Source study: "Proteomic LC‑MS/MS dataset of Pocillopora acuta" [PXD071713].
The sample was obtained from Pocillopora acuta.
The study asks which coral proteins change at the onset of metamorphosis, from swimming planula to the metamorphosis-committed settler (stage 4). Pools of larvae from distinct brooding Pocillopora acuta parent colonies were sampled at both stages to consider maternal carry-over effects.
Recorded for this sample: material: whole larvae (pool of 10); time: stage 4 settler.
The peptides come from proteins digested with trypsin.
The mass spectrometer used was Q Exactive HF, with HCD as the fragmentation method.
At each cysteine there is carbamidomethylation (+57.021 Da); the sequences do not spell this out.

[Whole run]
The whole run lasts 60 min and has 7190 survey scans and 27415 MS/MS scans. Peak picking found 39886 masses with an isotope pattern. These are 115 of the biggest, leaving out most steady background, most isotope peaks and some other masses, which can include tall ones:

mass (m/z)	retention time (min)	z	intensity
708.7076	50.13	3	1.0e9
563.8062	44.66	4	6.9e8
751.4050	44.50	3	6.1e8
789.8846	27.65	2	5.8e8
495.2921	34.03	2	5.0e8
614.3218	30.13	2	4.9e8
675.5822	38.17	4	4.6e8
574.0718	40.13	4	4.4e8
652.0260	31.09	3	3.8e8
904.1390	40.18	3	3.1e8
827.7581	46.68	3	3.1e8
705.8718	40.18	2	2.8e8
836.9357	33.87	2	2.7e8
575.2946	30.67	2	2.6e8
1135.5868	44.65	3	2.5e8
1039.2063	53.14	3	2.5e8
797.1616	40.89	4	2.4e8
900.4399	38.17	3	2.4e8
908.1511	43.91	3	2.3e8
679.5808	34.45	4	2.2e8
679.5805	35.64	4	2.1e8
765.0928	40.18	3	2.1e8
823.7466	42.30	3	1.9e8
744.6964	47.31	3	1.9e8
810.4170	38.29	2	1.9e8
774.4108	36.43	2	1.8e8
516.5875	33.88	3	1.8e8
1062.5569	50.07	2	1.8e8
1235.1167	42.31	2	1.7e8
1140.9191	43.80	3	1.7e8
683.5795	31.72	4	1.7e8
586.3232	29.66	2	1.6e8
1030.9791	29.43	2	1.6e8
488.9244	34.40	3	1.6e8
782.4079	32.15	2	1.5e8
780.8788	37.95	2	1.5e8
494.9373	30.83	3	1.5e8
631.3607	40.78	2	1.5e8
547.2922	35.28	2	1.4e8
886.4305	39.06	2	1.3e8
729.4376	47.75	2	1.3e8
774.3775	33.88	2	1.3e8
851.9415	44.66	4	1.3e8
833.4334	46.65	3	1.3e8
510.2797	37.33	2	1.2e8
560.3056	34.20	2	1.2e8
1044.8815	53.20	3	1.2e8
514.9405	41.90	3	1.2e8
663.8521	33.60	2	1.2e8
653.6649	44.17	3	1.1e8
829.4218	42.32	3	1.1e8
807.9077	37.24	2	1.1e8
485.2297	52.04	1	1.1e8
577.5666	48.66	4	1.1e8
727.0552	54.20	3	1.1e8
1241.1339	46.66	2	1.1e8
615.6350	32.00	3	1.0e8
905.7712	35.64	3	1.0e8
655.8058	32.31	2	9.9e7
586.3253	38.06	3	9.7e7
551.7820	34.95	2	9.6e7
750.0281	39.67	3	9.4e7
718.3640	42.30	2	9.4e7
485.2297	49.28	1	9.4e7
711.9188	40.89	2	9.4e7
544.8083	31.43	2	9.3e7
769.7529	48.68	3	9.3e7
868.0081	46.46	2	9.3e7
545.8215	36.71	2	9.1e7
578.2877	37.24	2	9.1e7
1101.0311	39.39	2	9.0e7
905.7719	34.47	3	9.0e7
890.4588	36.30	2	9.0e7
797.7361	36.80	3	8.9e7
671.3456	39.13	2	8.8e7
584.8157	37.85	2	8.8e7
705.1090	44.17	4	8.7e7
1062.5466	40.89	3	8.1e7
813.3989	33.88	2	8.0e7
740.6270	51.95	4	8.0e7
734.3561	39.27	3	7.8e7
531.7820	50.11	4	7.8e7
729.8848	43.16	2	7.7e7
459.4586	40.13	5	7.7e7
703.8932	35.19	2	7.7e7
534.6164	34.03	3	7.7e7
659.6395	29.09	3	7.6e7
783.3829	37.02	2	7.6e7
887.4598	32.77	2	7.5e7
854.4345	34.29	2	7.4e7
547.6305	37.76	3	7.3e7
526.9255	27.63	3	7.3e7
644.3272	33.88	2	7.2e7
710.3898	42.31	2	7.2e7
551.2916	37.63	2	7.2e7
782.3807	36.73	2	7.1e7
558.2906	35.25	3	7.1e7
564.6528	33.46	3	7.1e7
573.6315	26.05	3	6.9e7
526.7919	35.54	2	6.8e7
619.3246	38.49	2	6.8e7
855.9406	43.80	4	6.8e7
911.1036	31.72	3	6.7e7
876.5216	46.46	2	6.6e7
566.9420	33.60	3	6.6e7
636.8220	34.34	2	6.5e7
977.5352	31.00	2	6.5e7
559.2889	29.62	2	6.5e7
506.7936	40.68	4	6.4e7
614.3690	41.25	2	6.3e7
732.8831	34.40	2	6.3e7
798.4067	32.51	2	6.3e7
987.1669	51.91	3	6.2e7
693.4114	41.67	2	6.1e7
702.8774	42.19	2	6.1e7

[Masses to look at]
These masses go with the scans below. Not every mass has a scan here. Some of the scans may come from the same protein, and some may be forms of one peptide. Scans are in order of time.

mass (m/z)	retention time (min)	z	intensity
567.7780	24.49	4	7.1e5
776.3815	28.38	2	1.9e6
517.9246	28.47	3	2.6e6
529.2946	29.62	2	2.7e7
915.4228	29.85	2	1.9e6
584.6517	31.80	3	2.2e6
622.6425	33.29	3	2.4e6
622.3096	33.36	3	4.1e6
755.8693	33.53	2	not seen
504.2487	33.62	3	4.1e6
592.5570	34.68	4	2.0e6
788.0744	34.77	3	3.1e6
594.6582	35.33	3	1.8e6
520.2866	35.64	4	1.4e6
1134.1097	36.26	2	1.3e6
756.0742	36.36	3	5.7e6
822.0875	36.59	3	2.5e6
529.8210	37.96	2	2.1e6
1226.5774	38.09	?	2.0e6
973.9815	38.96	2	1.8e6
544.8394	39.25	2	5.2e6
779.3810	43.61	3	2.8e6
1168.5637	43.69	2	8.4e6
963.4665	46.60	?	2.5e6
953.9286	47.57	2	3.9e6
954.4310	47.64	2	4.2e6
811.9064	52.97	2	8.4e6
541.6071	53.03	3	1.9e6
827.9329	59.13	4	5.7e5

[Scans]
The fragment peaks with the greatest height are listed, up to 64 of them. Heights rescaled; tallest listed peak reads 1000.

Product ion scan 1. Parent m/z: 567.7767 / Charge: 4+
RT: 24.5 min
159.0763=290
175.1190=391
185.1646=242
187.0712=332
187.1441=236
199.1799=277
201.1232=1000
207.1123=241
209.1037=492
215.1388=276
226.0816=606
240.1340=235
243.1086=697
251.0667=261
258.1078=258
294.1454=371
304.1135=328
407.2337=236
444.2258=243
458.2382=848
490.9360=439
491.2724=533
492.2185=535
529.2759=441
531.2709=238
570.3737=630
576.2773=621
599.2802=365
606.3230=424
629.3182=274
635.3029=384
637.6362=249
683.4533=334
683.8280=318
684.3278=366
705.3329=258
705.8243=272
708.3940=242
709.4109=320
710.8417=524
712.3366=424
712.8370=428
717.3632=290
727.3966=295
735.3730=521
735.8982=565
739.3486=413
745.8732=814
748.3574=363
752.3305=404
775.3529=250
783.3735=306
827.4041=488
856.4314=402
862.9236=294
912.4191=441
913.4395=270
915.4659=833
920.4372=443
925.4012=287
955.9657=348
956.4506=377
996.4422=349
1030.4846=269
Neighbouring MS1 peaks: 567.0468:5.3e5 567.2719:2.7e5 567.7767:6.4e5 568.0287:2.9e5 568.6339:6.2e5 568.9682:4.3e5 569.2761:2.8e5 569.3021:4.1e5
Fragment matches: 576.2773 is y4+; 915.4659 is y7+; 458.2382 is y7++; 717.3632 is y11++; 745.8732 is y12++; 827.4041 is y13++; 862.9236 is y14++; 920.4372 is y15++; 637.6362 is y16+++; 243.1086 is b2+; 444.2258 is y3-NH3+; 226.0816 is b2-NH3+; 258.1078 is int. ADA
Top hit: NQIADAYGFQKDPNKDQWK with an M+2 precursor (99%)
Source protein: Uncharacterized protein (pdam_00018378, A0A3M6U8J9, Pocillopora damicornis)

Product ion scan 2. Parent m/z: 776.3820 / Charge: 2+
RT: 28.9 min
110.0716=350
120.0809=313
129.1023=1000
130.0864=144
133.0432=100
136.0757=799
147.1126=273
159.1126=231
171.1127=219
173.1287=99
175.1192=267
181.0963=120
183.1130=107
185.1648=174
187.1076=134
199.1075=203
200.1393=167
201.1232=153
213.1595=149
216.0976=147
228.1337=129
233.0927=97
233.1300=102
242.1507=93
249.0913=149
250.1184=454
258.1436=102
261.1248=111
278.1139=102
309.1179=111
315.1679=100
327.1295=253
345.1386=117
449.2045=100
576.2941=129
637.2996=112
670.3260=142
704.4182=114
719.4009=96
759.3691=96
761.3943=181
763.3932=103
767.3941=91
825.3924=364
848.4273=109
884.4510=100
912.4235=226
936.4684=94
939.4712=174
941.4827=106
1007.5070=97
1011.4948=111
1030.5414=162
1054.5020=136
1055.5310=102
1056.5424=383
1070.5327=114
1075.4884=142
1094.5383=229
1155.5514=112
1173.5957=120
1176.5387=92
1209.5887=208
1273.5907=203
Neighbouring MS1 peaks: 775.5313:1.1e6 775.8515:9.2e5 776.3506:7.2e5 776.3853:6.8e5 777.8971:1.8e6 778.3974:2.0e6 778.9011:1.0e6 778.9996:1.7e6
Fragment matches: 147.1126 is y1+; 936.4684 is y8+; 1007.5070 is y9+; 1094.5383 is y10+; 345.1386 is b3+; 129.1023 is y1-H2O+; 130.0864 is y1-NH3+; 449.2045 is y4-NH3+; 1030.5414 is y10-CH4SO+; 327.1295 is b3-H2O+
Top hit: ESQISAEIDLM(+15.99)ATK (90%)
Source protein: MHD domain-containing protein (pdam_00011887, A0A3M6V092, Pocillopora damicornis)

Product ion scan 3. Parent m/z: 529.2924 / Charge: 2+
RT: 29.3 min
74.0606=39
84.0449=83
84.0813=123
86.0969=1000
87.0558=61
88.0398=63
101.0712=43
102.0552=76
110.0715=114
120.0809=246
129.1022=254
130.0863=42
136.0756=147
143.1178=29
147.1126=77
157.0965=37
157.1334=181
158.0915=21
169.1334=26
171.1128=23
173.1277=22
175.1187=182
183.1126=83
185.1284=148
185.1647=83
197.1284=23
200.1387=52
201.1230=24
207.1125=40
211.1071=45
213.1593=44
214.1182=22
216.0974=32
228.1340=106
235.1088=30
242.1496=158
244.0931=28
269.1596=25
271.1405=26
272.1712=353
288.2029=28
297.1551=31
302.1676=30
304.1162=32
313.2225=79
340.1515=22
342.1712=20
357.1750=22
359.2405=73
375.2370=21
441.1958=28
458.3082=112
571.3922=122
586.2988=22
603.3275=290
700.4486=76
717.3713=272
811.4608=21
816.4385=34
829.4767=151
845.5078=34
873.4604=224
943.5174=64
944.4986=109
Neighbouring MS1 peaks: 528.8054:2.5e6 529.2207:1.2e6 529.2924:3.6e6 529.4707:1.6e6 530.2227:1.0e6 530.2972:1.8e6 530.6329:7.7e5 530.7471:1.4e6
Fragment matches: 175.1187 is y1+; 288.2029 is y2+; 375.2370 is y3+; 603.3275 is y5+; 302.1676 is y5++; 717.3713 is y6+; 816.4385 is y7+; 873.4604 is y8+; 944.4986 is y9+; 185.1284 is b2+; 242.1496 is b3+; 158.0915 is y1-NH3+; 586.2988 is y5-NH3+; 157.1334 is a2+; 129.1022 is int. GV-CO; 157.0965 is int. GV; 173.1277 is int. SL-CO; 183.1126 is int. SL-H2O; 201.1230 is int. SL; 214.1182 is int. VN; 271.1405 is int. GVN; 86.0969 is imm(L/I); 87.0558 is imm(N)
Top hit: LAGVNPMSLR (99%)
Source protein: Lipoxygenase domain-containing protein (pdam_00009257, A0A3M6UAI4, Pocillopora damicornis)
Probable second peptide in the scan: LNEELVAIR, 2+, precursor 528.81. Ions: 228.1340 is b2+; 357.1750 is b3+; 359.2405 is y3+; 458.3082 is y4+; 571.3922 is y5+; 829.4767 is y7+; 943.5174 is y8+

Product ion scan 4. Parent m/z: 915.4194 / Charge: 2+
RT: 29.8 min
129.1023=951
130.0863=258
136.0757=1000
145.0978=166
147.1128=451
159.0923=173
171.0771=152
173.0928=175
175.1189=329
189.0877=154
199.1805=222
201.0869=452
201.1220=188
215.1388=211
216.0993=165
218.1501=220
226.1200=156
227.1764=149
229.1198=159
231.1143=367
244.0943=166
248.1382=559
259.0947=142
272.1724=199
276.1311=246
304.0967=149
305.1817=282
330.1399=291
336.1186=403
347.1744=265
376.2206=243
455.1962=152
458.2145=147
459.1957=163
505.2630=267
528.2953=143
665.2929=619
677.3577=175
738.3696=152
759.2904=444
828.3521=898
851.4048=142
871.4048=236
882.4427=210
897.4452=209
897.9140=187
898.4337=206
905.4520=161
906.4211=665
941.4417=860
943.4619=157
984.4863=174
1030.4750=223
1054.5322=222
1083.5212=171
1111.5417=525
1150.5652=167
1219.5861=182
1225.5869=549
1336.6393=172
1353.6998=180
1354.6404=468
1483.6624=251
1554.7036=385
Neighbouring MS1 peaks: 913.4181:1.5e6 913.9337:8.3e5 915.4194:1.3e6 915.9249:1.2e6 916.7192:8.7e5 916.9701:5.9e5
Fragment matches: 147.1128 is y1+; 218.1501 is y2+; 305.1817 is y3+; 376.2206 is y4+; 505.2630 is y5+; 665.2929 is y6+; 828.3521 is y7+; 941.4417 is y8+; 1054.5322 is y9+; 1111.5417 is y10+; 1225.5869 is y11+; 1354.6404 is y12+; 1483.6624 is y13+; 1554.7036 is y14+; 851.4048 is y15++; 276.1311 is b2+; 347.1744 is b3+; 129.1023 is y1-H2O+; 130.0863 is y1-NH3+; 201.1220 is y2-NH3+; 1336.6393 is y12-H2O+; 330.1399 is b3-NH3+; 459.1957 is b4-NH3+; 759.2904 is b7-NH3+; 871.4048 is b8-H2O+; 984.4863 is b9-H2O+; 248.1382 is a2+; 906.4211 is precursor-H2O++; 173.0928 is int. AE-CO; 199.1805 is int. LL-CO; 201.0869 is int. AE; 216.0993 is int. EN-CO; 227.1764 is int. LL; 244.0943 is int. EN; 259.0947 is int. EE; 136.0757 is imm(Y)
Top hit: QFAEENGLLYCEASAK (99%)
Source protein: Ras-related protein Rab-14 (pdam_00004379, A0A3M6UJ53, Pocillopora damicornis)

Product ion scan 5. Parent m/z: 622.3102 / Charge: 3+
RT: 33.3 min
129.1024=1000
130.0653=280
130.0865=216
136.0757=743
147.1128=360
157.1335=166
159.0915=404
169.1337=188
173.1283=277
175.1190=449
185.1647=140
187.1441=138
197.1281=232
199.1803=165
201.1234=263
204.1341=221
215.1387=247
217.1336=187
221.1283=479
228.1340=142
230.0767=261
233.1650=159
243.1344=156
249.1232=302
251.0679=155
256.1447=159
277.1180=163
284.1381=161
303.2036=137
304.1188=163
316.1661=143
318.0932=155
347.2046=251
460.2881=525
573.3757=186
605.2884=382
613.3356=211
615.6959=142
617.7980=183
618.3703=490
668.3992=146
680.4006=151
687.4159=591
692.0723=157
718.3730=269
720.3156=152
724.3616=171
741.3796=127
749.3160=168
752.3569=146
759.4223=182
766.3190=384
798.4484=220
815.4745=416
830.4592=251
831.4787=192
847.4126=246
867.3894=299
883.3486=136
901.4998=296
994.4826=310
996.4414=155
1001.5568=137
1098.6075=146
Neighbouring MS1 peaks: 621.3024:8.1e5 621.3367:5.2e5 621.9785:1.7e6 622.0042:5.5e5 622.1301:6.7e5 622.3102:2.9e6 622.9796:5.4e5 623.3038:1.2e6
Fragment matches: 175.1190 is y1+; 347.2046 is y3+; 460.2881 is y4+; 573.3757 is y5+; 687.4159 is y6+; 815.4745 is y7+; 1001.5568 is y8+; 1098.6075 is y9+; 766.3190 is b7+; 798.4484 is y7-NH3+; 159.0915 is imm(W)
Top hit: NNNNHATPWQNLLATR with an M+1 precursor (80%); NN(+0.98)NNHATPWQNLLATR (10%); N(+0.98)NNNHATPWQNLLATR (5%)
Source protein: Uncharacterized protein (pdam_00018378, A0A3M6U8J9, Pocillopora damicornis)

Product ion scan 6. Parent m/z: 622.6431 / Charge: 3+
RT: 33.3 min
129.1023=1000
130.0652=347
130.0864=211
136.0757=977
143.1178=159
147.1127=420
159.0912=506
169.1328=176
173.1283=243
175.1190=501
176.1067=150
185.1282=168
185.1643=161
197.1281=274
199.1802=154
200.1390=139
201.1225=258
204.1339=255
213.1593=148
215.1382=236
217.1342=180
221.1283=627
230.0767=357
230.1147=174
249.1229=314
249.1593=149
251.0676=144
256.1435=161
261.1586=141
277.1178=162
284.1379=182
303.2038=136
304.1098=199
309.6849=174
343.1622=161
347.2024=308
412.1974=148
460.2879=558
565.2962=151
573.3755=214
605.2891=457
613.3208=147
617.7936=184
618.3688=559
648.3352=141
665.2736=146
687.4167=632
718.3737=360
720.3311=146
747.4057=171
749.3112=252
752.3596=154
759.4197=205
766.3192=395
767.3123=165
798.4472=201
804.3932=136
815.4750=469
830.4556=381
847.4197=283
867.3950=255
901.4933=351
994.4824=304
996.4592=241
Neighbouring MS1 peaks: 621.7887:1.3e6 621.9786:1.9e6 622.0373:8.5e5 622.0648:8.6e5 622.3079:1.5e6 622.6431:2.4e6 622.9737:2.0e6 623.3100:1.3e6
Fragment matches: 175.1190 is y1+; 347.2024 is y3+; 460.2879 is y4+; 573.3755 is y5+; 687.4167 is y6+; 815.4750 is y7+; 230.0767 is b2+; 767.3123 is b7+; 798.4472 is y7-NH3+; 412.1974 is int. PWQ; 159.0912 is imm(W)
Top hit: N(+0.98)NNNHATPWQNLLATR with an M+1 precursor (40%); NN(+0.98)NNHATPWQNLLATR with an M+1 precursor (30%); NNNNHATPWQNLLATR with an M+2 precursor (20%)
Source protein: Uncharacterized protein (pdam_00018378, A0A3M6U8J9, Pocillopora damicornis)

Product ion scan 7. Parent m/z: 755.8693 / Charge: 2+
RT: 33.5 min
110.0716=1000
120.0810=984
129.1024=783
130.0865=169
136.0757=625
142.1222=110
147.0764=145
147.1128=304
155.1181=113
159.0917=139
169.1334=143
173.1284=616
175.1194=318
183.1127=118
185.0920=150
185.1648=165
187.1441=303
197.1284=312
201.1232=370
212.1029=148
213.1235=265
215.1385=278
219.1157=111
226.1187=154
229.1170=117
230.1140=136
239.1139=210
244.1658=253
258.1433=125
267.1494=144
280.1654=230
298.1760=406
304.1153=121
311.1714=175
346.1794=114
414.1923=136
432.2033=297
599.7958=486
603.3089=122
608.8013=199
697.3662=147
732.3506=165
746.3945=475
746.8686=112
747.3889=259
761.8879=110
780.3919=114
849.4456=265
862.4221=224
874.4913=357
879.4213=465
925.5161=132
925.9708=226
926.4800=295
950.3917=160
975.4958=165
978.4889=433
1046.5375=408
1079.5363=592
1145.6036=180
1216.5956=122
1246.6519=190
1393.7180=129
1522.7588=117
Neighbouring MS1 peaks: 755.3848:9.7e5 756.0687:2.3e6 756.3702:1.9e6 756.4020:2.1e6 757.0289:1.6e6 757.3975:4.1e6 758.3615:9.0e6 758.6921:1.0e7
Fragment matches: 175.1194 is y1+; 603.3089 is y5+; 732.3506 is y6+; 879.4213 is y7+; 978.4889 is y8+; 1079.5363 is y9+; 1216.5956 is y10+; 608.8013 is y10++; 432.2033 is b3+; 599.7958 is y10-H2O++; 414.1923 is b3-H2O+; 267.1494 is a2+; 746.8686 is precursor-H2O++; 110.0716 is imm(H); 120.0810 is imm(F)
Top hit: FFHTVFEEEIGR (99%)
Source protein: Eukaryotic translation initiation factor 3 subunit I (pdam_00019945, A0A3M6UR37, Pocillopora damicornis)

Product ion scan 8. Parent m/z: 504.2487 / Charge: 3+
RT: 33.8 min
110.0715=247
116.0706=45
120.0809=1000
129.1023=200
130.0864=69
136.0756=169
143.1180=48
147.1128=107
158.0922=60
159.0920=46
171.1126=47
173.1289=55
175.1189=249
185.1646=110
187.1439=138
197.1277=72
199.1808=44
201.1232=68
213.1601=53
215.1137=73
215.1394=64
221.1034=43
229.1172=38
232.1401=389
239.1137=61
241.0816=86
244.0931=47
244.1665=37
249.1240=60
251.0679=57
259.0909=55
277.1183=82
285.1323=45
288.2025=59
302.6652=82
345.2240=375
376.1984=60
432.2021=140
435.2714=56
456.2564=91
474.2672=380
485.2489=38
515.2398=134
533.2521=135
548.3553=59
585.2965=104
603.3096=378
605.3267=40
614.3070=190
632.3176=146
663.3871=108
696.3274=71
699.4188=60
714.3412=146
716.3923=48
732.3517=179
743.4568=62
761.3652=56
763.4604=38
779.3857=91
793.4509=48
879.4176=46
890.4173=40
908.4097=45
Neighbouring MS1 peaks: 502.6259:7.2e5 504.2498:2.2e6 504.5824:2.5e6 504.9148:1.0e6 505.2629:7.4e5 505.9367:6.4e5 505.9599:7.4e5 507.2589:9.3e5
Same neutral mass as scan 7, in a different charge state and at about the same time. Recurring here: scan 7's b3+, y1+, y5+, y6+ and y7+.
Fragment matches: 175.1189 is y1+; 232.1401 is y2+; 345.2240 is y3+; 474.2672 is y4+; 603.3096 is y5+; 732.3517 is y6+; 879.4176 is y7+; 432.2021 is b3+; 533.2521 is b4+; 632.3176 is b5+; 779.3857 is b6+; 158.0922 is y1-NH3+; 215.1137 is y2-NH3+; 456.2564 is y4-H2O+; 585.2965 is y5-H2O+; 714.3412 is y6-H2O+; 515.2398 is b4-H2O+; 614.3070 is b5-H2O+; 890.4173 is b7-H2O+; 143.1180 is int. IG-CO; 171.1126 is int. IG; 173.1289 is int. TV-CO; 201.1232 is int. TV; 221.1034 is int. HT-H2O; 239.1137 is int. HT; 241.0816 is int. EE-H2O; 249.1240 is int. FE-CO; 259.0909 is int. EE; 277.1183 is int. FE; 285.1323 is int. FH; 485.2489 is int. FHTV; 110.0715 is imm(H); 120.0809 is imm(F)
Top hit: FFHTVFEEEIGR (99%)
Source protein: Eukaryotic translation initiation factor 3 subunit I (pdam_00019945, A0A3M6UR37, Pocillopora damicornis)

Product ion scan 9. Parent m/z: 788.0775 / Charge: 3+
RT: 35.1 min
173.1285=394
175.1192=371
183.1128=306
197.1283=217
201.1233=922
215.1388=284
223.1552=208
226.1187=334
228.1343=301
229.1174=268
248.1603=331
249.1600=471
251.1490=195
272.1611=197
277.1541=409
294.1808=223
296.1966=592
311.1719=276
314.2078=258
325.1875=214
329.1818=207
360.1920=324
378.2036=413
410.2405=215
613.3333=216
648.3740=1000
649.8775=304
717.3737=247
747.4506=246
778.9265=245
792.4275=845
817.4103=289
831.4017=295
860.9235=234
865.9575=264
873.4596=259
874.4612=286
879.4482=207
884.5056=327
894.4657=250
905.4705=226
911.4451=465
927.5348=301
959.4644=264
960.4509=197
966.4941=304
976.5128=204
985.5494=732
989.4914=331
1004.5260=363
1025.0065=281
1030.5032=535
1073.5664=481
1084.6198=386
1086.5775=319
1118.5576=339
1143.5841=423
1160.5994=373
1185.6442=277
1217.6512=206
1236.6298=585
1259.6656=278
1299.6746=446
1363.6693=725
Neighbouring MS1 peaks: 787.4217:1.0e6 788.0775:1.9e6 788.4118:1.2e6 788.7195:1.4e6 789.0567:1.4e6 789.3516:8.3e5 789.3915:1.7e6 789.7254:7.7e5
Fragment matches: 248.1603 is y2+; 613.3333 is y5+; 831.4017 is y7+; 959.4644 is y8+; 1030.5032 is y9+; 1143.5841 is y10+; 1363.6693 is y12+; 817.4103 is y15++; 860.9235 is y16++; 911.4451 is y17++; 989.4914 is y19++; 1025.0065 is y20++; 201.1233 is b2+; 314.2078 is b3+; 1299.6746 is y12-CH4SO+; 879.4482 is y17-CH4SO++; 183.1128 is b2-H2O+; 296.1966 is b3-H2O+; 173.1285 is a2+; 228.1343 is int. AGV; 272.1611 is int. SIA; 329.1818 is int. SIAG
Top hit: ISIAGVTSGNVGYLAQAM(+15.99)HEVTK (99%)
Source protein: Aspartate aminotransferase (PMEA_00000730, A0AAU9VME9, Pocillopora meandrina)

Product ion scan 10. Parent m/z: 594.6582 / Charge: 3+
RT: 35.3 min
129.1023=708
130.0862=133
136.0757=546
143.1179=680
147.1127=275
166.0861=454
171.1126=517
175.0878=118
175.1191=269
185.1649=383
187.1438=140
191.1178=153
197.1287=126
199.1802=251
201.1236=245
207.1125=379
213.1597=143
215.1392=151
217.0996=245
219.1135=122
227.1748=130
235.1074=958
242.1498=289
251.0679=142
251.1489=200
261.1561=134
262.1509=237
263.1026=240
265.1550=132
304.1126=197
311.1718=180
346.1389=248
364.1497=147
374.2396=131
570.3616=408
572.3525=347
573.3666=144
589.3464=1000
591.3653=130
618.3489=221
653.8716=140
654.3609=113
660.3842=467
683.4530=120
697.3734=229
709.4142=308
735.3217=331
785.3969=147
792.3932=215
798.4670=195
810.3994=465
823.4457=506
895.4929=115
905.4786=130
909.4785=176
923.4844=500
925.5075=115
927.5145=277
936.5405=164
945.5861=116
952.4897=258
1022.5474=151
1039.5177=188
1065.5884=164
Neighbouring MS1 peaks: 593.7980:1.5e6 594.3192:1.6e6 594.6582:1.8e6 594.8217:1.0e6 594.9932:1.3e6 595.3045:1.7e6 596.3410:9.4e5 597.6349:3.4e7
Fragment matches: 175.1191 is y1+; 572.3525 is y6+; 709.4142 is y7+; 936.5405 is y9+; 1065.5884 is y10+; 618.3489 is y12++; 653.8716 is y13++; 697.3734 is y14++; 171.1126 is b2+; 242.1498 is b3+; 143.1179 is a2+
Top hit: AVAFSAGLENLHGVAGIR (99%)
Source protein: procollagen-proline 3-dioxygenase (pdam_00017646, A0A3M6U7E7, Pocillopora damicornis)

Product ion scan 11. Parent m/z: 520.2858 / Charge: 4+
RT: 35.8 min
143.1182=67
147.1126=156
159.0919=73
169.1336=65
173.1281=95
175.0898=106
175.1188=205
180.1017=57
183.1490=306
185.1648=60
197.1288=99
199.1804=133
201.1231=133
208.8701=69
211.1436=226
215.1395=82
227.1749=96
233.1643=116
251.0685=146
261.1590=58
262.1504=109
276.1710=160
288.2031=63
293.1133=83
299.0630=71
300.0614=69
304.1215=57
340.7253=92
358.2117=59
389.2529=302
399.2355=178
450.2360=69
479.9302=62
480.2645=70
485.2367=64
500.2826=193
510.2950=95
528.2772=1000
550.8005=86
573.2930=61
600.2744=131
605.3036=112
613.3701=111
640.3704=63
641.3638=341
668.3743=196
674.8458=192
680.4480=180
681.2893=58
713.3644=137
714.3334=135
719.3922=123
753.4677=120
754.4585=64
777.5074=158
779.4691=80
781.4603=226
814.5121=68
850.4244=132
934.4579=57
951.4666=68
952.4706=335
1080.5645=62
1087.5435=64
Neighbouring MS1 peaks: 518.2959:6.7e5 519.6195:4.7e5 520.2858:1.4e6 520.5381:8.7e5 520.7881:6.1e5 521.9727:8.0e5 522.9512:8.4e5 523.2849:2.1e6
Fragment matches: 485.2367 is y4+; 952.4706 is y9+; 1080.5645 is y10+; 719.3922 is y13++; 479.9302 is y13+++; 399.2355 is b3+; 528.2772 is b4+; 641.3638 is b5+; 934.4579 is y9-H2O+; 668.3743 is b11-NH3++; 500.2826 is a4+; 613.3701 is a5+; 358.2117 is int. PLF; 389.2529 is int. LFK; 605.3036 is int. PEVAAH; 480.2645 is y13+++ M+1
Top hit: RLEELPLFKPEVAAHSEL (90%)
Source protein: procollagen-proline 3-dioxygenase (pdam_00017646, A0A3M6U7E7, Pocillopora damicornis)

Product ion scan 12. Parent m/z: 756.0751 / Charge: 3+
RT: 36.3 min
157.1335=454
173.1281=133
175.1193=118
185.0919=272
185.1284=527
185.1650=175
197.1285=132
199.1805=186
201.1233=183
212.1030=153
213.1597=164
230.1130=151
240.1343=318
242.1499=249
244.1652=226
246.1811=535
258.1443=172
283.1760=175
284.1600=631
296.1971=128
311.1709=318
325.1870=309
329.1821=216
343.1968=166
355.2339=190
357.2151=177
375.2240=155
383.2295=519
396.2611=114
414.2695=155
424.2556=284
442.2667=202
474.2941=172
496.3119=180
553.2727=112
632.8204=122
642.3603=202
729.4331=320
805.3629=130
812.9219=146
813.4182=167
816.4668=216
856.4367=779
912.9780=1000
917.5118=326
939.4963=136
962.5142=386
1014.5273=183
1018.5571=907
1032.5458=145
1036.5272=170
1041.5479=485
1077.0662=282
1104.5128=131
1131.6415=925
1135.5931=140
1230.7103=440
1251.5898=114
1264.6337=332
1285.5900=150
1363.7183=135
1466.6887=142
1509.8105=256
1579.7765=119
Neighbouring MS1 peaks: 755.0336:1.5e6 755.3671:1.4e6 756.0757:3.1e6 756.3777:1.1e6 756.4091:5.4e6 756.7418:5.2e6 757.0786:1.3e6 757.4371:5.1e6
Fragment matches: 246.1811 is y2+; 375.2240 is y3+; 474.2941 is y4+; 1014.5273 is y8+; 642.3603 is y10++; 1509.8105 is y12+; 812.9219 is y13++; 856.4367 is y14++; 912.9780 is y15++; 962.5142 is y16++; 1041.5479 is y18++; 1077.0662 is y19++; 185.1284 is b2+; 242.1499 is b3+; 343.1968 is b4+; 442.2667 is b5+; 357.2151 is y3-H2O+; 1032.5458 is y18-H2O++; 325.1870 is b4-H2O+; 424.2556 is b5-H2O+; 157.1335 is a2+; 414.2695 is a5+; 173.1281 is int. TV-CO; 185.1650 is int. VL-CO; 201.1233 is int. TV; 212.1030 is int. AGT-H2O; 213.1597 is int. VL; 230.1130 is int. AGT; 240.1343 is int. GTV-H2O; 258.1443 is int. GTV; 329.1821 is int. AGTV; 813.4182 is y13++ M+1
Top hit: IAGTVLSDPELRPQWEVEVK (99%)
Source protein: Aspartate aminotransferase (PMEA_00000730, A0AAU9VME9, Pocillopora meandrina)

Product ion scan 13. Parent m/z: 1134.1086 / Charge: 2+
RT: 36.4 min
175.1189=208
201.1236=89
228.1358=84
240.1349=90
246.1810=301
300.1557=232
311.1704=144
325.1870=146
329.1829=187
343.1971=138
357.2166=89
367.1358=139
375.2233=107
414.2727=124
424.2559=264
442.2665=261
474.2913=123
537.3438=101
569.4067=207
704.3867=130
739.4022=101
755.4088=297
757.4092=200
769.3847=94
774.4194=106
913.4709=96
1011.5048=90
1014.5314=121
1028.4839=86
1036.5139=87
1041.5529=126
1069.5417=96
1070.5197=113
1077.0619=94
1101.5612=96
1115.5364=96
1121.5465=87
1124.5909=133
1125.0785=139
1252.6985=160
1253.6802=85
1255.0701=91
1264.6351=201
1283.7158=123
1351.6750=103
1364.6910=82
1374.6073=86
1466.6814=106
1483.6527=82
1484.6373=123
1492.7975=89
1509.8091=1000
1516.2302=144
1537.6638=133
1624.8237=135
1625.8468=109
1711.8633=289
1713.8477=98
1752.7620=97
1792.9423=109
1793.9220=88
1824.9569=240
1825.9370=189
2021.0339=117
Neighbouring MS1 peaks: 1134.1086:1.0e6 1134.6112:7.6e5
Fragment matches: 246.1810 is y2+; 375.2233 is y3+; 474.2913 is y4+; 1014.5314 is y8+; 1283.7158 is y10+; 1509.8091 is y12+; 755.4088 is y12++; 1624.8237 is y13+; 1711.8633 is y14+; 1824.9569 is y15+; 1041.5529 is y18++; 1077.0619 is y19++; 343.1971 is b4+; 442.2665 is b5+; 757.4092 is b8+; 1252.6985 is b12+; 739.4022 is b14++; 1792.9423 is b16+; 2021.0339 is b18+; 357.2166 is y3-H2O+; 1492.7975 is y12-NH3+; 325.1870 is b4-H2O+; 424.2559 is b5-H2O+; 537.3438 is b6-H2O+; 414.2727 is a5+; 1124.5909 is precursor-H2O++; 1125.0785 is precursor-NH3++; 201.1236 is int. TV; 329.1829 is int. AGTV
Top hit: IAGTVLSDPELRPQWEVEVK with an M+1 precursor (99%)
Source protein: Aspartate aminotransferase (PMEA_00000730, A0AAU9VME9, Pocillopora meandrina)

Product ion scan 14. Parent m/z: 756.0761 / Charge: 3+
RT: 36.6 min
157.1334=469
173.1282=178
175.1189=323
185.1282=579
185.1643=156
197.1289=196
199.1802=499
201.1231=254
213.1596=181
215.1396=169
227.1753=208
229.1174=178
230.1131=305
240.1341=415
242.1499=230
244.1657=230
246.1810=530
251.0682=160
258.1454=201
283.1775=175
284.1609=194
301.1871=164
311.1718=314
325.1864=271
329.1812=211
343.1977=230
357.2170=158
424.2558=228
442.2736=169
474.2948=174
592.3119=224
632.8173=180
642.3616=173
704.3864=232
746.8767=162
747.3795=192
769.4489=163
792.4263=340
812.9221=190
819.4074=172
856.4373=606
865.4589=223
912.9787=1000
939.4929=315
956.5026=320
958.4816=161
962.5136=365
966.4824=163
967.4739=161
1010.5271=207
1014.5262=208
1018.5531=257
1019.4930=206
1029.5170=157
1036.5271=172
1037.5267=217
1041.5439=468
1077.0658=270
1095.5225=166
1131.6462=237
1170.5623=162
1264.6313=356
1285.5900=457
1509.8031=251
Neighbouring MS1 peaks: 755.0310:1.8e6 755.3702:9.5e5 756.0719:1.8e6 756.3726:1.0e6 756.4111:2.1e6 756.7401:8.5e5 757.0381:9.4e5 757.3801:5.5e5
Same precursor as scan 12 and at about the same time. The peaks in common include scan 12's y10++, y12+, y13++, y14++, y15++, y16++, y18++ and y19++.
Fragment matches: 246.1810 is y2+; 474.2948 is y4+; 1014.5262 is y8+; 642.3616 is y10++; 1509.8031 is y12+; 812.9221 is y13++; 856.4373 is y14++; 912.9787 is y15++; 962.5136 is y16++; 1041.5439 is y18++; 1077.0658 is y19++; 185.1282 is b2+; 242.1499 is b3+; 343.1977 is b4+; 357.2170 is y3-H2O+; 325.1864 is b4-H2O+; 424.2558 is b5-H2O+; 157.1334 is a2+; 230.1131 is int. AGT; 240.1341 is int. GTV-H2O; 258.1454 is int. GTV; 329.1812 is int. AGTV
Top hit: IAGTVLSDPELRPQWEVEVK (99%)
Source protein: Aspartate aminotransferase (PMEA_00000730, A0AAU9VME9, Pocillopora meandrina)

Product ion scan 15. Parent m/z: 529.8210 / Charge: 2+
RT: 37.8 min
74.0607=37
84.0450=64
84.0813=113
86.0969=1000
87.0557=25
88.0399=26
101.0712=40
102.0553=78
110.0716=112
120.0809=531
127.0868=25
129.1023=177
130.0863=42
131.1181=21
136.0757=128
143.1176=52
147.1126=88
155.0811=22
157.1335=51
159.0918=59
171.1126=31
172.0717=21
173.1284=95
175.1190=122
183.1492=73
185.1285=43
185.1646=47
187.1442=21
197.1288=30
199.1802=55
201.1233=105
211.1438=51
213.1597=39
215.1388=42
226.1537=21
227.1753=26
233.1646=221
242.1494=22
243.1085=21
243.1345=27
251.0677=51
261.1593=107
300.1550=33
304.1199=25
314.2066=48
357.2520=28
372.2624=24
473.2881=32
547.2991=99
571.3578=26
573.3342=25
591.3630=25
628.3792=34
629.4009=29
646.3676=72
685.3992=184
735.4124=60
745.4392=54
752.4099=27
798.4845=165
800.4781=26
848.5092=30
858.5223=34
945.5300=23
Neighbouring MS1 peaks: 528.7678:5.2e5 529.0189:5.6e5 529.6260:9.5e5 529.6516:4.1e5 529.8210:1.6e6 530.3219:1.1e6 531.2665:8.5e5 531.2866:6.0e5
Fragment matches: 175.1190 is y1+; 571.3578 is y5+; 628.3792 is y6+; 685.3992 is y7+; 798.4845 is y8+; 261.1593 is b2+; 233.1646 is a2+; 127.0868 is int. GP-CO; 143.1176 is int. LG-CO; 155.0811 is int. GP; 171.1126 is int. LG; 173.1284 is int. LS-CO; 183.1492 is int. PL-CO; 201.1233 is int. LS; 211.1438 is int. PL; 86.0969 is imm(L/I); 120.0809 is imm(F)
Top hit: LFLGGPLSVR (85%)

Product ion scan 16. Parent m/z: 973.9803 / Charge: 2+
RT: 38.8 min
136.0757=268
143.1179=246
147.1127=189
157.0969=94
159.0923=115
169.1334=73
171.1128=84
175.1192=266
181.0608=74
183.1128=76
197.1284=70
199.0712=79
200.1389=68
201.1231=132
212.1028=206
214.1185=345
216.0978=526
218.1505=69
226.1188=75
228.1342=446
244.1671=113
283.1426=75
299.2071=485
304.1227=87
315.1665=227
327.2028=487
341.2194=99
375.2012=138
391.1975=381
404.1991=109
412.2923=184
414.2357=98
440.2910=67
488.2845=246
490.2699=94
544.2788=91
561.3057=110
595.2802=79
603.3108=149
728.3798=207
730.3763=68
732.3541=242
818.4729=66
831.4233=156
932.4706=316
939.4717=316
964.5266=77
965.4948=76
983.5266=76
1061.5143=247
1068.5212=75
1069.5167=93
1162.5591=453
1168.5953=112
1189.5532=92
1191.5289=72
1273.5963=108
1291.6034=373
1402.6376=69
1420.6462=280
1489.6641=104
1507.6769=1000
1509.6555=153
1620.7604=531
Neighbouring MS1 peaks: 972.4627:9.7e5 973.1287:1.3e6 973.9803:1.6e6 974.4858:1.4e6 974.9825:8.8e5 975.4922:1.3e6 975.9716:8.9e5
Fragment matches: 175.1192 is y1+; 375.2012 is y3+; 488.2845 is y4+; 603.3108 is y5+; 732.3541 is y6+; 831.4233 is y7+; 932.4706 is y8+; 1061.5143 is y9+; 1162.5591 is y10+; 1291.6034 is y11+; 1420.6462 is y12+; 1507.6769 is y13+; 1620.7604 is y14+; 157.0969 is b2+; 214.1185 is b3+; 327.2028 is b4+; 440.2910 is b5+; 1273.5963 is y11-H2O+; 1402.6376 is y12-H2O+; 1489.6641 is y13-H2O+; 299.2071 is a4+; 412.2923 is a5+; 143.1179 is int. GI-CO; 171.1128 is int. GI; 183.1128 is int. IS-H2O; 201.1231 is int. IS
Top hit: GVGIISEETETVEDIAER (99%)
Source protein: Cation-transporting P-type ATPase N-terminal domain-containing protein (pdam_00019733, A0A3M6TVM5, Pocillopora damicornis)

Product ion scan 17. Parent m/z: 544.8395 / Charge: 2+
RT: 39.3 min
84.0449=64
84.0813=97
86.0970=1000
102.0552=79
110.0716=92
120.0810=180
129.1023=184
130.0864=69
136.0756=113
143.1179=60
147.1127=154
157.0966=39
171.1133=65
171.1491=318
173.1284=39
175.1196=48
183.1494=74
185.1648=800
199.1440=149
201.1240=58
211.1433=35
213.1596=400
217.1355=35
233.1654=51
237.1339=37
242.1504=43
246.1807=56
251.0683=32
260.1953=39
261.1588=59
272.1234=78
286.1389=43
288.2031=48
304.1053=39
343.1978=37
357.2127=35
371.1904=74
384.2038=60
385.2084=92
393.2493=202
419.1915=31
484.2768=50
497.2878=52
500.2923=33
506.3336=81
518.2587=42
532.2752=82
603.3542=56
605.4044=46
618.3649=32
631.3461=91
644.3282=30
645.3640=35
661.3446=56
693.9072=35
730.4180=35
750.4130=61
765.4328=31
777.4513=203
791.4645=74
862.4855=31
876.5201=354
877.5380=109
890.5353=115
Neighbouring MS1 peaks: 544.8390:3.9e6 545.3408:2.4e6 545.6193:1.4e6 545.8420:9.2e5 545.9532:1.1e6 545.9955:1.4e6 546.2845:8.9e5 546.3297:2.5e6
Fragment matches: 147.1127 is y1+; 246.1807 is y2+; 393.2493 is y3+; 506.3336 is y4+; 605.4044 is y5+; 777.4513 is y7+; 876.5201 is y8+; 213.1596 is b2+; 484.2768 is b5+; 129.1023 is y1-H2O+; 130.0864 is y1-NH3+; 185.1648 is a2+; 157.0966 is int. VG; 171.1491 is int. VV-CO; 199.1440 is int. VV; 233.1654 is int. IF-CO; 261.1588 is int. IF; 272.1234 is int. VGD; 371.1904 is int. VVGD; 385.2084 is int. GDVI; 84.0813 is imm(K-NH3); 86.0970 is imm(L/I); 120.0810 is imm(F)
Top hit: LVVGDVIFVK (99%)
Source protein: Cation-transporting P-type ATPase N-terminal domain-containing protein (pdam_00019733, A0A3M6TVM5, Pocillopora damicornis)
Probable second peptide in the scan: VHFLM(+15.99)EPFCVVLK, 3+, precursor 545.62. Ions: 237.1339 is b2+; 260.1953 is y2+; 384.2038 is b3+; 497.2878 is b4+; 618.3649 is y5+; 765.4328 is y6+; 862.4855 is y7+

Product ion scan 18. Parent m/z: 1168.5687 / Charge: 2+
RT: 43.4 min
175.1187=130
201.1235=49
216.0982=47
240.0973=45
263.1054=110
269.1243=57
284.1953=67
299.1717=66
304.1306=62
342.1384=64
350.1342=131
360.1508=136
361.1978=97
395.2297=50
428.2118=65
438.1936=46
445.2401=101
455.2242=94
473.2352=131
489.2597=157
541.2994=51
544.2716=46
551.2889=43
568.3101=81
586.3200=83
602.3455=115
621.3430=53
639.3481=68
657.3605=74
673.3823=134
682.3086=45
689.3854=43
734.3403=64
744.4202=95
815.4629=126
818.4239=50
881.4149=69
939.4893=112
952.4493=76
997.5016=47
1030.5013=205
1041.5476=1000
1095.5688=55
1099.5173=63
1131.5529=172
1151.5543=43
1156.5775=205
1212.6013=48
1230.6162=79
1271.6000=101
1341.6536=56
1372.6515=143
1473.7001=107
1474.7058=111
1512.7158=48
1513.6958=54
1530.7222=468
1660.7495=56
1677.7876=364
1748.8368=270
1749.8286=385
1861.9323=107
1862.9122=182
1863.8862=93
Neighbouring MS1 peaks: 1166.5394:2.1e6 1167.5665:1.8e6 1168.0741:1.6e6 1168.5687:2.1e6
Fragment matches: 175.1187 is y1+; 361.1978 is y2+; 489.2597 is y3+; 602.3455 is y4+; 673.3823 is y5+; 744.4202 is y6+; 815.4629 is y7+; 1041.5476 is y9+; 1156.5775 is y10+; 1271.6000 is y11+; 1372.6515 is y12+; 1473.7001 is y13+; 1530.7222 is y14+; 1677.7876 is y15+; 1748.8368 is y16+; 1861.9323 is y17+; 360.1508 is b4+; 473.2352 is b5+; 586.3200 is b6+; 657.3605 is b7+; 1512.7158 is y14-H2O+; 1513.6958 is y14-NH3+; 1660.7495 is y15-NH3+; 342.1384 is b4-H2O+; 455.2242 is b5-H2O+; 568.3101 is b6-H2O+; 639.3481 is b7-H2O+; 445.2401 is a5+; 216.0982 is int. SQ; 284.1953 is int. GLL; 299.1717 is int. QGL; 1474.7058 is y13+ M+1; 1749.8286 is y16+ M+1
Top hit: SSQGLLAFGTTDDPEAAALQWR with an M+2 precursor (99%)
Source protein: Uncharacterized protein (pdam_00018378, A0A3M6U8J9, Pocillopora damicornis)

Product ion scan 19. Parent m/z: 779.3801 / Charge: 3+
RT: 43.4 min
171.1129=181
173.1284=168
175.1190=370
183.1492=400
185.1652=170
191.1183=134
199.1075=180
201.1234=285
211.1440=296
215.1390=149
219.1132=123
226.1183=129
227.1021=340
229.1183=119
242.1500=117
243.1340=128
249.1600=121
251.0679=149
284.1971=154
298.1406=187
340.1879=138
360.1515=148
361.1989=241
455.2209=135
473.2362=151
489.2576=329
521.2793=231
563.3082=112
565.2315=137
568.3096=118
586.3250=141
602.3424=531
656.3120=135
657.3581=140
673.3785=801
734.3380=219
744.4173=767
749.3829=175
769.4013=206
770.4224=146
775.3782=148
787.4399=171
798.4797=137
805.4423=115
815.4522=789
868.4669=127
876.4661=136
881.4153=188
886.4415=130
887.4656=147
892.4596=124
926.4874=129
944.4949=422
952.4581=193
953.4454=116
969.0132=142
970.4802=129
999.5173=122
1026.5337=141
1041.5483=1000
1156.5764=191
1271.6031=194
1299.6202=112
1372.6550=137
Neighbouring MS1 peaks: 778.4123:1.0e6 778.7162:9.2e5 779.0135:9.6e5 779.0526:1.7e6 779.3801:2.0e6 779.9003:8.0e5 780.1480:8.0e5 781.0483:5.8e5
Fragment matches: 175.1190 is y1+; 361.1989 is y2+; 489.2576 is y3+; 602.3424 is y4+; 673.3785 is y5+; 744.4173 is y6+; 815.4522 is y7+; 944.4949 is y8+; 1041.5483 is y9+; 521.2793 is y9++; 1156.5764 is y10+; 1271.6031 is y11+; 1372.6550 is y12+; 360.1515 is b4+; 473.2362 is b5+; 586.3250 is b6+; 657.3581 is b7+; 926.4874 is y8-H2O+; 455.2209 is b5-H2O+; 568.3096 is b6-H2O+; 171.1129 is int. GL; 191.1183 is int. AF-CO; 199.1075 is int. PE-CO; 219.1132 is int. AF; 227.1021 is int. PE; 242.1500 is int. LQ; 284.1971 is int. GLL; 298.1406 is int. PEA
Top hit: SSQGLLAFGTTDDPEAAALQWR with an M+2 precursor (99%)
Source protein: Uncharacterized protein (pdam_00018378, A0A3M6U8J9, Pocillopora damicornis)

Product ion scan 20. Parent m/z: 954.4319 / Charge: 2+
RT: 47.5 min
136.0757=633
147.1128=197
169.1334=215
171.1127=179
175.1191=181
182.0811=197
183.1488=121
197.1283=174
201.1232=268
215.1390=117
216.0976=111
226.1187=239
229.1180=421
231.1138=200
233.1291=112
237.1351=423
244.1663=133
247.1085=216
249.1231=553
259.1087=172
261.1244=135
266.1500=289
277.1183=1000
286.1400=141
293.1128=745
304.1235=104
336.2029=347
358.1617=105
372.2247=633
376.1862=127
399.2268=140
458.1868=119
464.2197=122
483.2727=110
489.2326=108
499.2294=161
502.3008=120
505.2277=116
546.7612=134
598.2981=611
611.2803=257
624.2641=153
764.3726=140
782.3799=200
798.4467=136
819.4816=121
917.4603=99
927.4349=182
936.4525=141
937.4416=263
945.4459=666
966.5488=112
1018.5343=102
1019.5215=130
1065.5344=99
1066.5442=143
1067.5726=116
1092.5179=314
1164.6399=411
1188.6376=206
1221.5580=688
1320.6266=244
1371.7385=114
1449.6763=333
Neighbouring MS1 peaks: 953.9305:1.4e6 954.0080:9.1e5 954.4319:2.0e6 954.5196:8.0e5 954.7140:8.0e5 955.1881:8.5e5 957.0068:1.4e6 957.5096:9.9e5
Fragment matches: 182.0811 is y1+; 237.1351 is b2+; 336.2029 is b3+; 483.2727 is b4+; 598.2981 is b5+; 782.3799 is b7+; 945.4459 is b8+; 1092.5179 is b9+; 546.7612 is b9++; 1221.5580 is b10+; 611.2803 is b10++; 1320.6266 is b11+; 1449.6763 is b12+; 293.1128 is y2-H2O+; 764.3726 is b7-H2O+; 927.4349 is b8-H2O+; 464.2197 is b8-H2O++; 201.1232 is int. EV-CO; 229.1180 is int. EV; 249.1231 is int. FE-CO; 259.1087 is int. FE-H2O; 277.1183 is int. FE; 358.1617 is int. EVE; 376.1862 is int. FEV; 499.2294 is int. HVFD; 505.2277 is int. FEVE; 624.2641 is int. PSYFE; 136.0757 is imm(Y)
Top hit: VHVFDPSYFEVEFEY with an M+1 precursor (99%)
Source protein: Eukaryotic translation initiation factor 3 subunit I (pdam_00019945, A0A3M6UR37, Pocillopora damicornis)

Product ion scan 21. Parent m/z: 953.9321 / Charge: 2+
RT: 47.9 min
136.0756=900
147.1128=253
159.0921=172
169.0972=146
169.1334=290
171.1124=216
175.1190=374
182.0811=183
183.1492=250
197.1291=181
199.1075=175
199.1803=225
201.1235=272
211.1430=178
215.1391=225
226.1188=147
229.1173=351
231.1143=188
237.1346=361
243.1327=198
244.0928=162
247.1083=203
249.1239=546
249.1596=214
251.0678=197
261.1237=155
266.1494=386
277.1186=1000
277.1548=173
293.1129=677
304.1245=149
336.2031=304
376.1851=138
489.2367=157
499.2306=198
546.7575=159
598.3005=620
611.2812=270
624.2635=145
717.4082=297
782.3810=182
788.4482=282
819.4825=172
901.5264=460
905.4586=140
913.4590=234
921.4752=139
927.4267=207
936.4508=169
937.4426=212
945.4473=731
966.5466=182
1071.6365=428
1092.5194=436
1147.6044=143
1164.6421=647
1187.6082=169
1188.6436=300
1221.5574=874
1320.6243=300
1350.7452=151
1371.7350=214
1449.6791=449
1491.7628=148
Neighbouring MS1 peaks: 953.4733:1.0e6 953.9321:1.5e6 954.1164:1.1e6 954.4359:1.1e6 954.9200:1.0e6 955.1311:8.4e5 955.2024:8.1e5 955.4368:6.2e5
Fragment matches: 182.0811 is y1+; 237.1346 is b2+; 336.2031 is b3+; 598.3005 is b5+; 782.3810 is b7+; 945.4473 is b8+; 1092.5194 is b9+; 546.7575 is b9++; 1221.5574 is b10+; 611.2812 is b10++; 1320.6243 is b11+; 1449.6791 is b12+; 293.1129 is y2-H2O+; 927.4267 is b8-H2O+; 376.1851 is int. FEV; 499.2306 is int. HVFD; 624.2635 is int. PSYFE; 136.0756 is imm(Y)
Top hit: VHVFDPSYFEVEFEY (99%)
Source protein: Eukaryotic translation initiation factor 3 subunit I (pdam_00019945, A0A3M6UR37, Pocillopora damicornis)

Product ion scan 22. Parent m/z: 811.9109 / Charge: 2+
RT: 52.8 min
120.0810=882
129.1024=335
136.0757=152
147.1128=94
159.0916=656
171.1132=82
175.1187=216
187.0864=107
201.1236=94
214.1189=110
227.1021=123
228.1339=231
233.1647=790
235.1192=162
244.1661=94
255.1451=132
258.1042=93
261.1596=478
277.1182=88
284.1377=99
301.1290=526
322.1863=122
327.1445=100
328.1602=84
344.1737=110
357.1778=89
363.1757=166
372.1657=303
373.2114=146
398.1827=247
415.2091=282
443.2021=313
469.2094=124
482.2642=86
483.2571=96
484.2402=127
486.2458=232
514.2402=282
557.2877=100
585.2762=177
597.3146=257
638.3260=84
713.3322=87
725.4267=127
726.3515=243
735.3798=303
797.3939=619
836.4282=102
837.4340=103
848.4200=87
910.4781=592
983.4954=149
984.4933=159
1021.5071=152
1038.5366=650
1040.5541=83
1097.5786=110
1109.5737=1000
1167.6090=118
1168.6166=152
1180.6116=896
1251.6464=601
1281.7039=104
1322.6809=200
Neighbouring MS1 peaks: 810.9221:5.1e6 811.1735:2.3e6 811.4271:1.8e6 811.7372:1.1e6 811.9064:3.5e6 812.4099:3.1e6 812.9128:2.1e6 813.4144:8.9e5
Fragment matches: 175.1187 is y1+; 322.1863 is y2+; 597.3146 is y4+; 726.3515 is y5+; 797.3939 is y6+; 910.4781 is y7+; 1038.5366 is y8+; 1109.5737 is y9+; 1180.6116 is y10+; 1251.6464 is y11+; 1322.6809 is y12+; 301.1290 is b3+; 372.1657 is b4+; 443.2021 is b5+; 514.2402 is b6+; 585.2762 is b7+; 713.3322 is b8+; 1021.5071 is y8-NH3+; 344.1737 is a4+; 415.2091 is a5+; 486.2458 is a6+; 214.1189 is int. AAA; 120.0810 is imm(F); 159.0916 is imm(W)
Top hit: GGWAAAAQLAEQFFR (99%)
Source protein: Uncharacterized protein (pdam_00018378, A0A3M6U8J9, Pocillopora damicornis)

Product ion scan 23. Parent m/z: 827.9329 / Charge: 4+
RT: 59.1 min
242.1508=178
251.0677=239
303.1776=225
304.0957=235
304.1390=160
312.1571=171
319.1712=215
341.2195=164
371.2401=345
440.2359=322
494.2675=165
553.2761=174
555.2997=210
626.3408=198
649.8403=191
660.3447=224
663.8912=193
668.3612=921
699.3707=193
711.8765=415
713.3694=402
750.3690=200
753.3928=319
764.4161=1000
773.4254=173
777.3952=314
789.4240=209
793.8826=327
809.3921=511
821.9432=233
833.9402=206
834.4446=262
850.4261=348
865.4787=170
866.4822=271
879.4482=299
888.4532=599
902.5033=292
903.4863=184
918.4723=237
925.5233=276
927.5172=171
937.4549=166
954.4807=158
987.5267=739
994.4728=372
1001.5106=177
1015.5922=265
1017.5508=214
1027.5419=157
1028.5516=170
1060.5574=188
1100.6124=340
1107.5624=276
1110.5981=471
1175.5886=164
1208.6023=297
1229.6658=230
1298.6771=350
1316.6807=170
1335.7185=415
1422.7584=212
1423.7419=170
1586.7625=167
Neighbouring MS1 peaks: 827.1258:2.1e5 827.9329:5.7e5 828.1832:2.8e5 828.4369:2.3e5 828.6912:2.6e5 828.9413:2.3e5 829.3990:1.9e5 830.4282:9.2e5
Fragment matches: 319.1712 is y3+; 555.2997 is y5+; 626.3408 is y6+; 713.3694 is y7+; 925.5233 is y9+; 1110.5981 is y11+; 1335.7185 is y13+; 668.3612 is y13++; 1422.7584 is y14+; 711.8765 is y14++; 777.3952 is y15++; 833.9402 is y16++; 660.3447 is b5+; 773.4254 is b6+; 888.4532 is b7+; 987.5267 is b8+; 494.2675 is b8++; 1100.6124 is b9+; 1229.6658 is b10+; 1316.6807 is b11+; 821.9432 is b14++; 1298.6771 is b23++; 649.8403 is b11-H2O++; 699.3707 is b12-H2O++; 1027.5419 is b18-NH3++; 341.2195 is int. NLL; 834.4446 is y16++ M+1
Top hit: RNELFLDVLESVNLLMSPQGQVLSAHVSGR (90%)
Source protein: MHD domain-containing protein (pdam_00011887, A0A3M6V092, Pocillopora damicornis)

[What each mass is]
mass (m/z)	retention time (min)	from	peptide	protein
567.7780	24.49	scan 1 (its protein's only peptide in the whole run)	NQIADAYGFQKDPNKDQWK with an M+2 precursor	Uncharacterized protein (A0A3M6U8J9) (rests on one peptide)
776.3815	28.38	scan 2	ESQISAEIDLM(+15.99)ATK	MHD domain-containing protein (A0A3M6V092)
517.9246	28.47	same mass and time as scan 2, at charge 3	ESQISAEIDLM(+15.99)ATK	MHD domain-containing protein (A0A3M6V092)
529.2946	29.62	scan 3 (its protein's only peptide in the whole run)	LAGVNPMSLR	Lipoxygenase domain-containing protein (A0A3M6UAI4) (rests on one peptide)
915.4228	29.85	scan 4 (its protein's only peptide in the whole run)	QFAEENGLLYCEASAK	Ras-related protein Rab-14 (A0A3M6UJ53) (rests on one peptide)
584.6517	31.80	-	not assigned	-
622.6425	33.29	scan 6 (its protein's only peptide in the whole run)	N(+0.98)NNNHATPWQNLLATR with an M+1 precursor (uncertain)	Uncharacterized protein (A0A3M6U8J9) (rests on one peptide)
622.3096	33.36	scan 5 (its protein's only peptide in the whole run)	NNNNHATPWQNLLATR with an M+1 precursor (uncertain)	Uncharacterized protein (A0A3M6U8J9) (rests on one peptide)
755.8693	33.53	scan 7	FFHTVFEEEIGR	Eukaryotic translation initiation factor 3 subunit I (A0A3M6UR37)
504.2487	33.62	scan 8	FFHTVFEEEIGR	Eukaryotic translation initiation factor 3 subunit I (A0A3M6UR37)
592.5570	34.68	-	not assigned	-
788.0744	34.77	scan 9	ISIAGVTSGNVGYLAQAM(+15.99)HEVTK	Aspartate aminotransferase (A0AAU9VME9)
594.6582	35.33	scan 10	AVAFSAGLENLHGVAGIR	procollagen-proline 3-dioxygenase (A0A3M6U7E7)
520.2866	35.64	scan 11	RLEELPLFKPEVAAHSEL	procollagen-proline 3-dioxygenase (A0A3M6U7E7)
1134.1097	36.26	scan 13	IAGTVLSDPELRPQWEVEVK with an M+1 precursor	Aspartate aminotransferase (A0AAU9VME9)
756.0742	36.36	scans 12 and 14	IAGTVLSDPELRPQWEVEVK	Aspartate aminotransferase (A0AAU9VME9)
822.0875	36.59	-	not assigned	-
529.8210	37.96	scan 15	LFLGGPLSVR	-
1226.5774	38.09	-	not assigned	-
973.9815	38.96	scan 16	GVGIISEETETVEDIAER	Cation-transporting P-type ATPase N-terminal domain-containing protein (A0A3M6TVM5)
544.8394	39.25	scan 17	LVVGDVIFVK	Cation-transporting P-type ATPase N-terminal domain-containing protein (A0A3M6TVM5)
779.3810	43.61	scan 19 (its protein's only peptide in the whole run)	SSQGLLAFGTTDDPEAAALQWR with an M+2 precursor	Uncharacterized protein (A0A3M6U8J9) (rests on one peptide)
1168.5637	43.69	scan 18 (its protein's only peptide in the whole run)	SSQGLLAFGTTDDPEAAALQWR with an M+2 precursor	Uncharacterized protein (A0A3M6U8J9) (rests on one peptide)
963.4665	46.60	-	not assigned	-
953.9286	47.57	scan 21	VHVFDPSYFEVEFEY	Eukaryotic translation initiation factor 3 subunit I (A0A3M6UR37)
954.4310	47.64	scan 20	VHVFDPSYFEVEFEY with an M+1 precursor	Eukaryotic translation initiation factor 3 subunit I (A0A3M6UR37)
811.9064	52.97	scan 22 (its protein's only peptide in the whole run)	GGWAAAAQLAEQFFR	Uncharacterized protein (A0A3M6U8J9) (rests on one peptide)
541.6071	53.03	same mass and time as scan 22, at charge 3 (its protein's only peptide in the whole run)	GGWAAAAQLAEQFFR	Uncharacterized protein (A0A3M6U8J9) (rests on one peptide)
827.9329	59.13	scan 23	RNELFLDVLESVNLLMSPQGQVLSAHVSGR	MHD domain-containing protein (A0A3M6V092)

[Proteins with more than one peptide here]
- Scans 1, 5, 6, 18, 19 and 22: 4 peptides of Uncharacterized protein (pdam_00018378, A0A3M6U8J9, Pocillopora damicornis). These scans cover residues 148-166, 178-208 and 538-559 of its 628 residues.
- Scans 2 and 23: 2 peptides of MHD domain-containing protein (pdam_00011887, A0A3M6V092, Pocillopora damicornis). These scans cover residues 168-197 and 367-380 of its 439 residues.
- Scans 7, 8, 20 and 21: 2 peptides of Eukaryotic translation initiation factor 3 subunit I (pdam_00019945, A0A3M6UR37, Pocillopora damicornis). These scans cover residues 261-272 and 303-317 of its 317 residues.
- Scans 9, 12, 13 and 14: 2 peptides of Aspartate aminotransferase (PMEA_00000730, A0AAU9VME9, Pocillopora meandrina). These scans cover residues 323-342 and 405-427 of its 427 residues.
- Scans 10 and 11: 2 peptides of procollagen-proline 3-dioxygenase (pdam_00017646, A0A3M6U7E7, Pocillopora damicornis). These scans cover residues 634-651 and 688-705 of its 705 residues.
- Scans 16 and 17: 2 peptides of Cation-transporting P-type ATPase N-terminal domain-containing protein (pdam_00019733, A0A3M6TVM5, Pocillopora damicornis). These scans cover residues 179-188 and 576-593 of its 913 residues.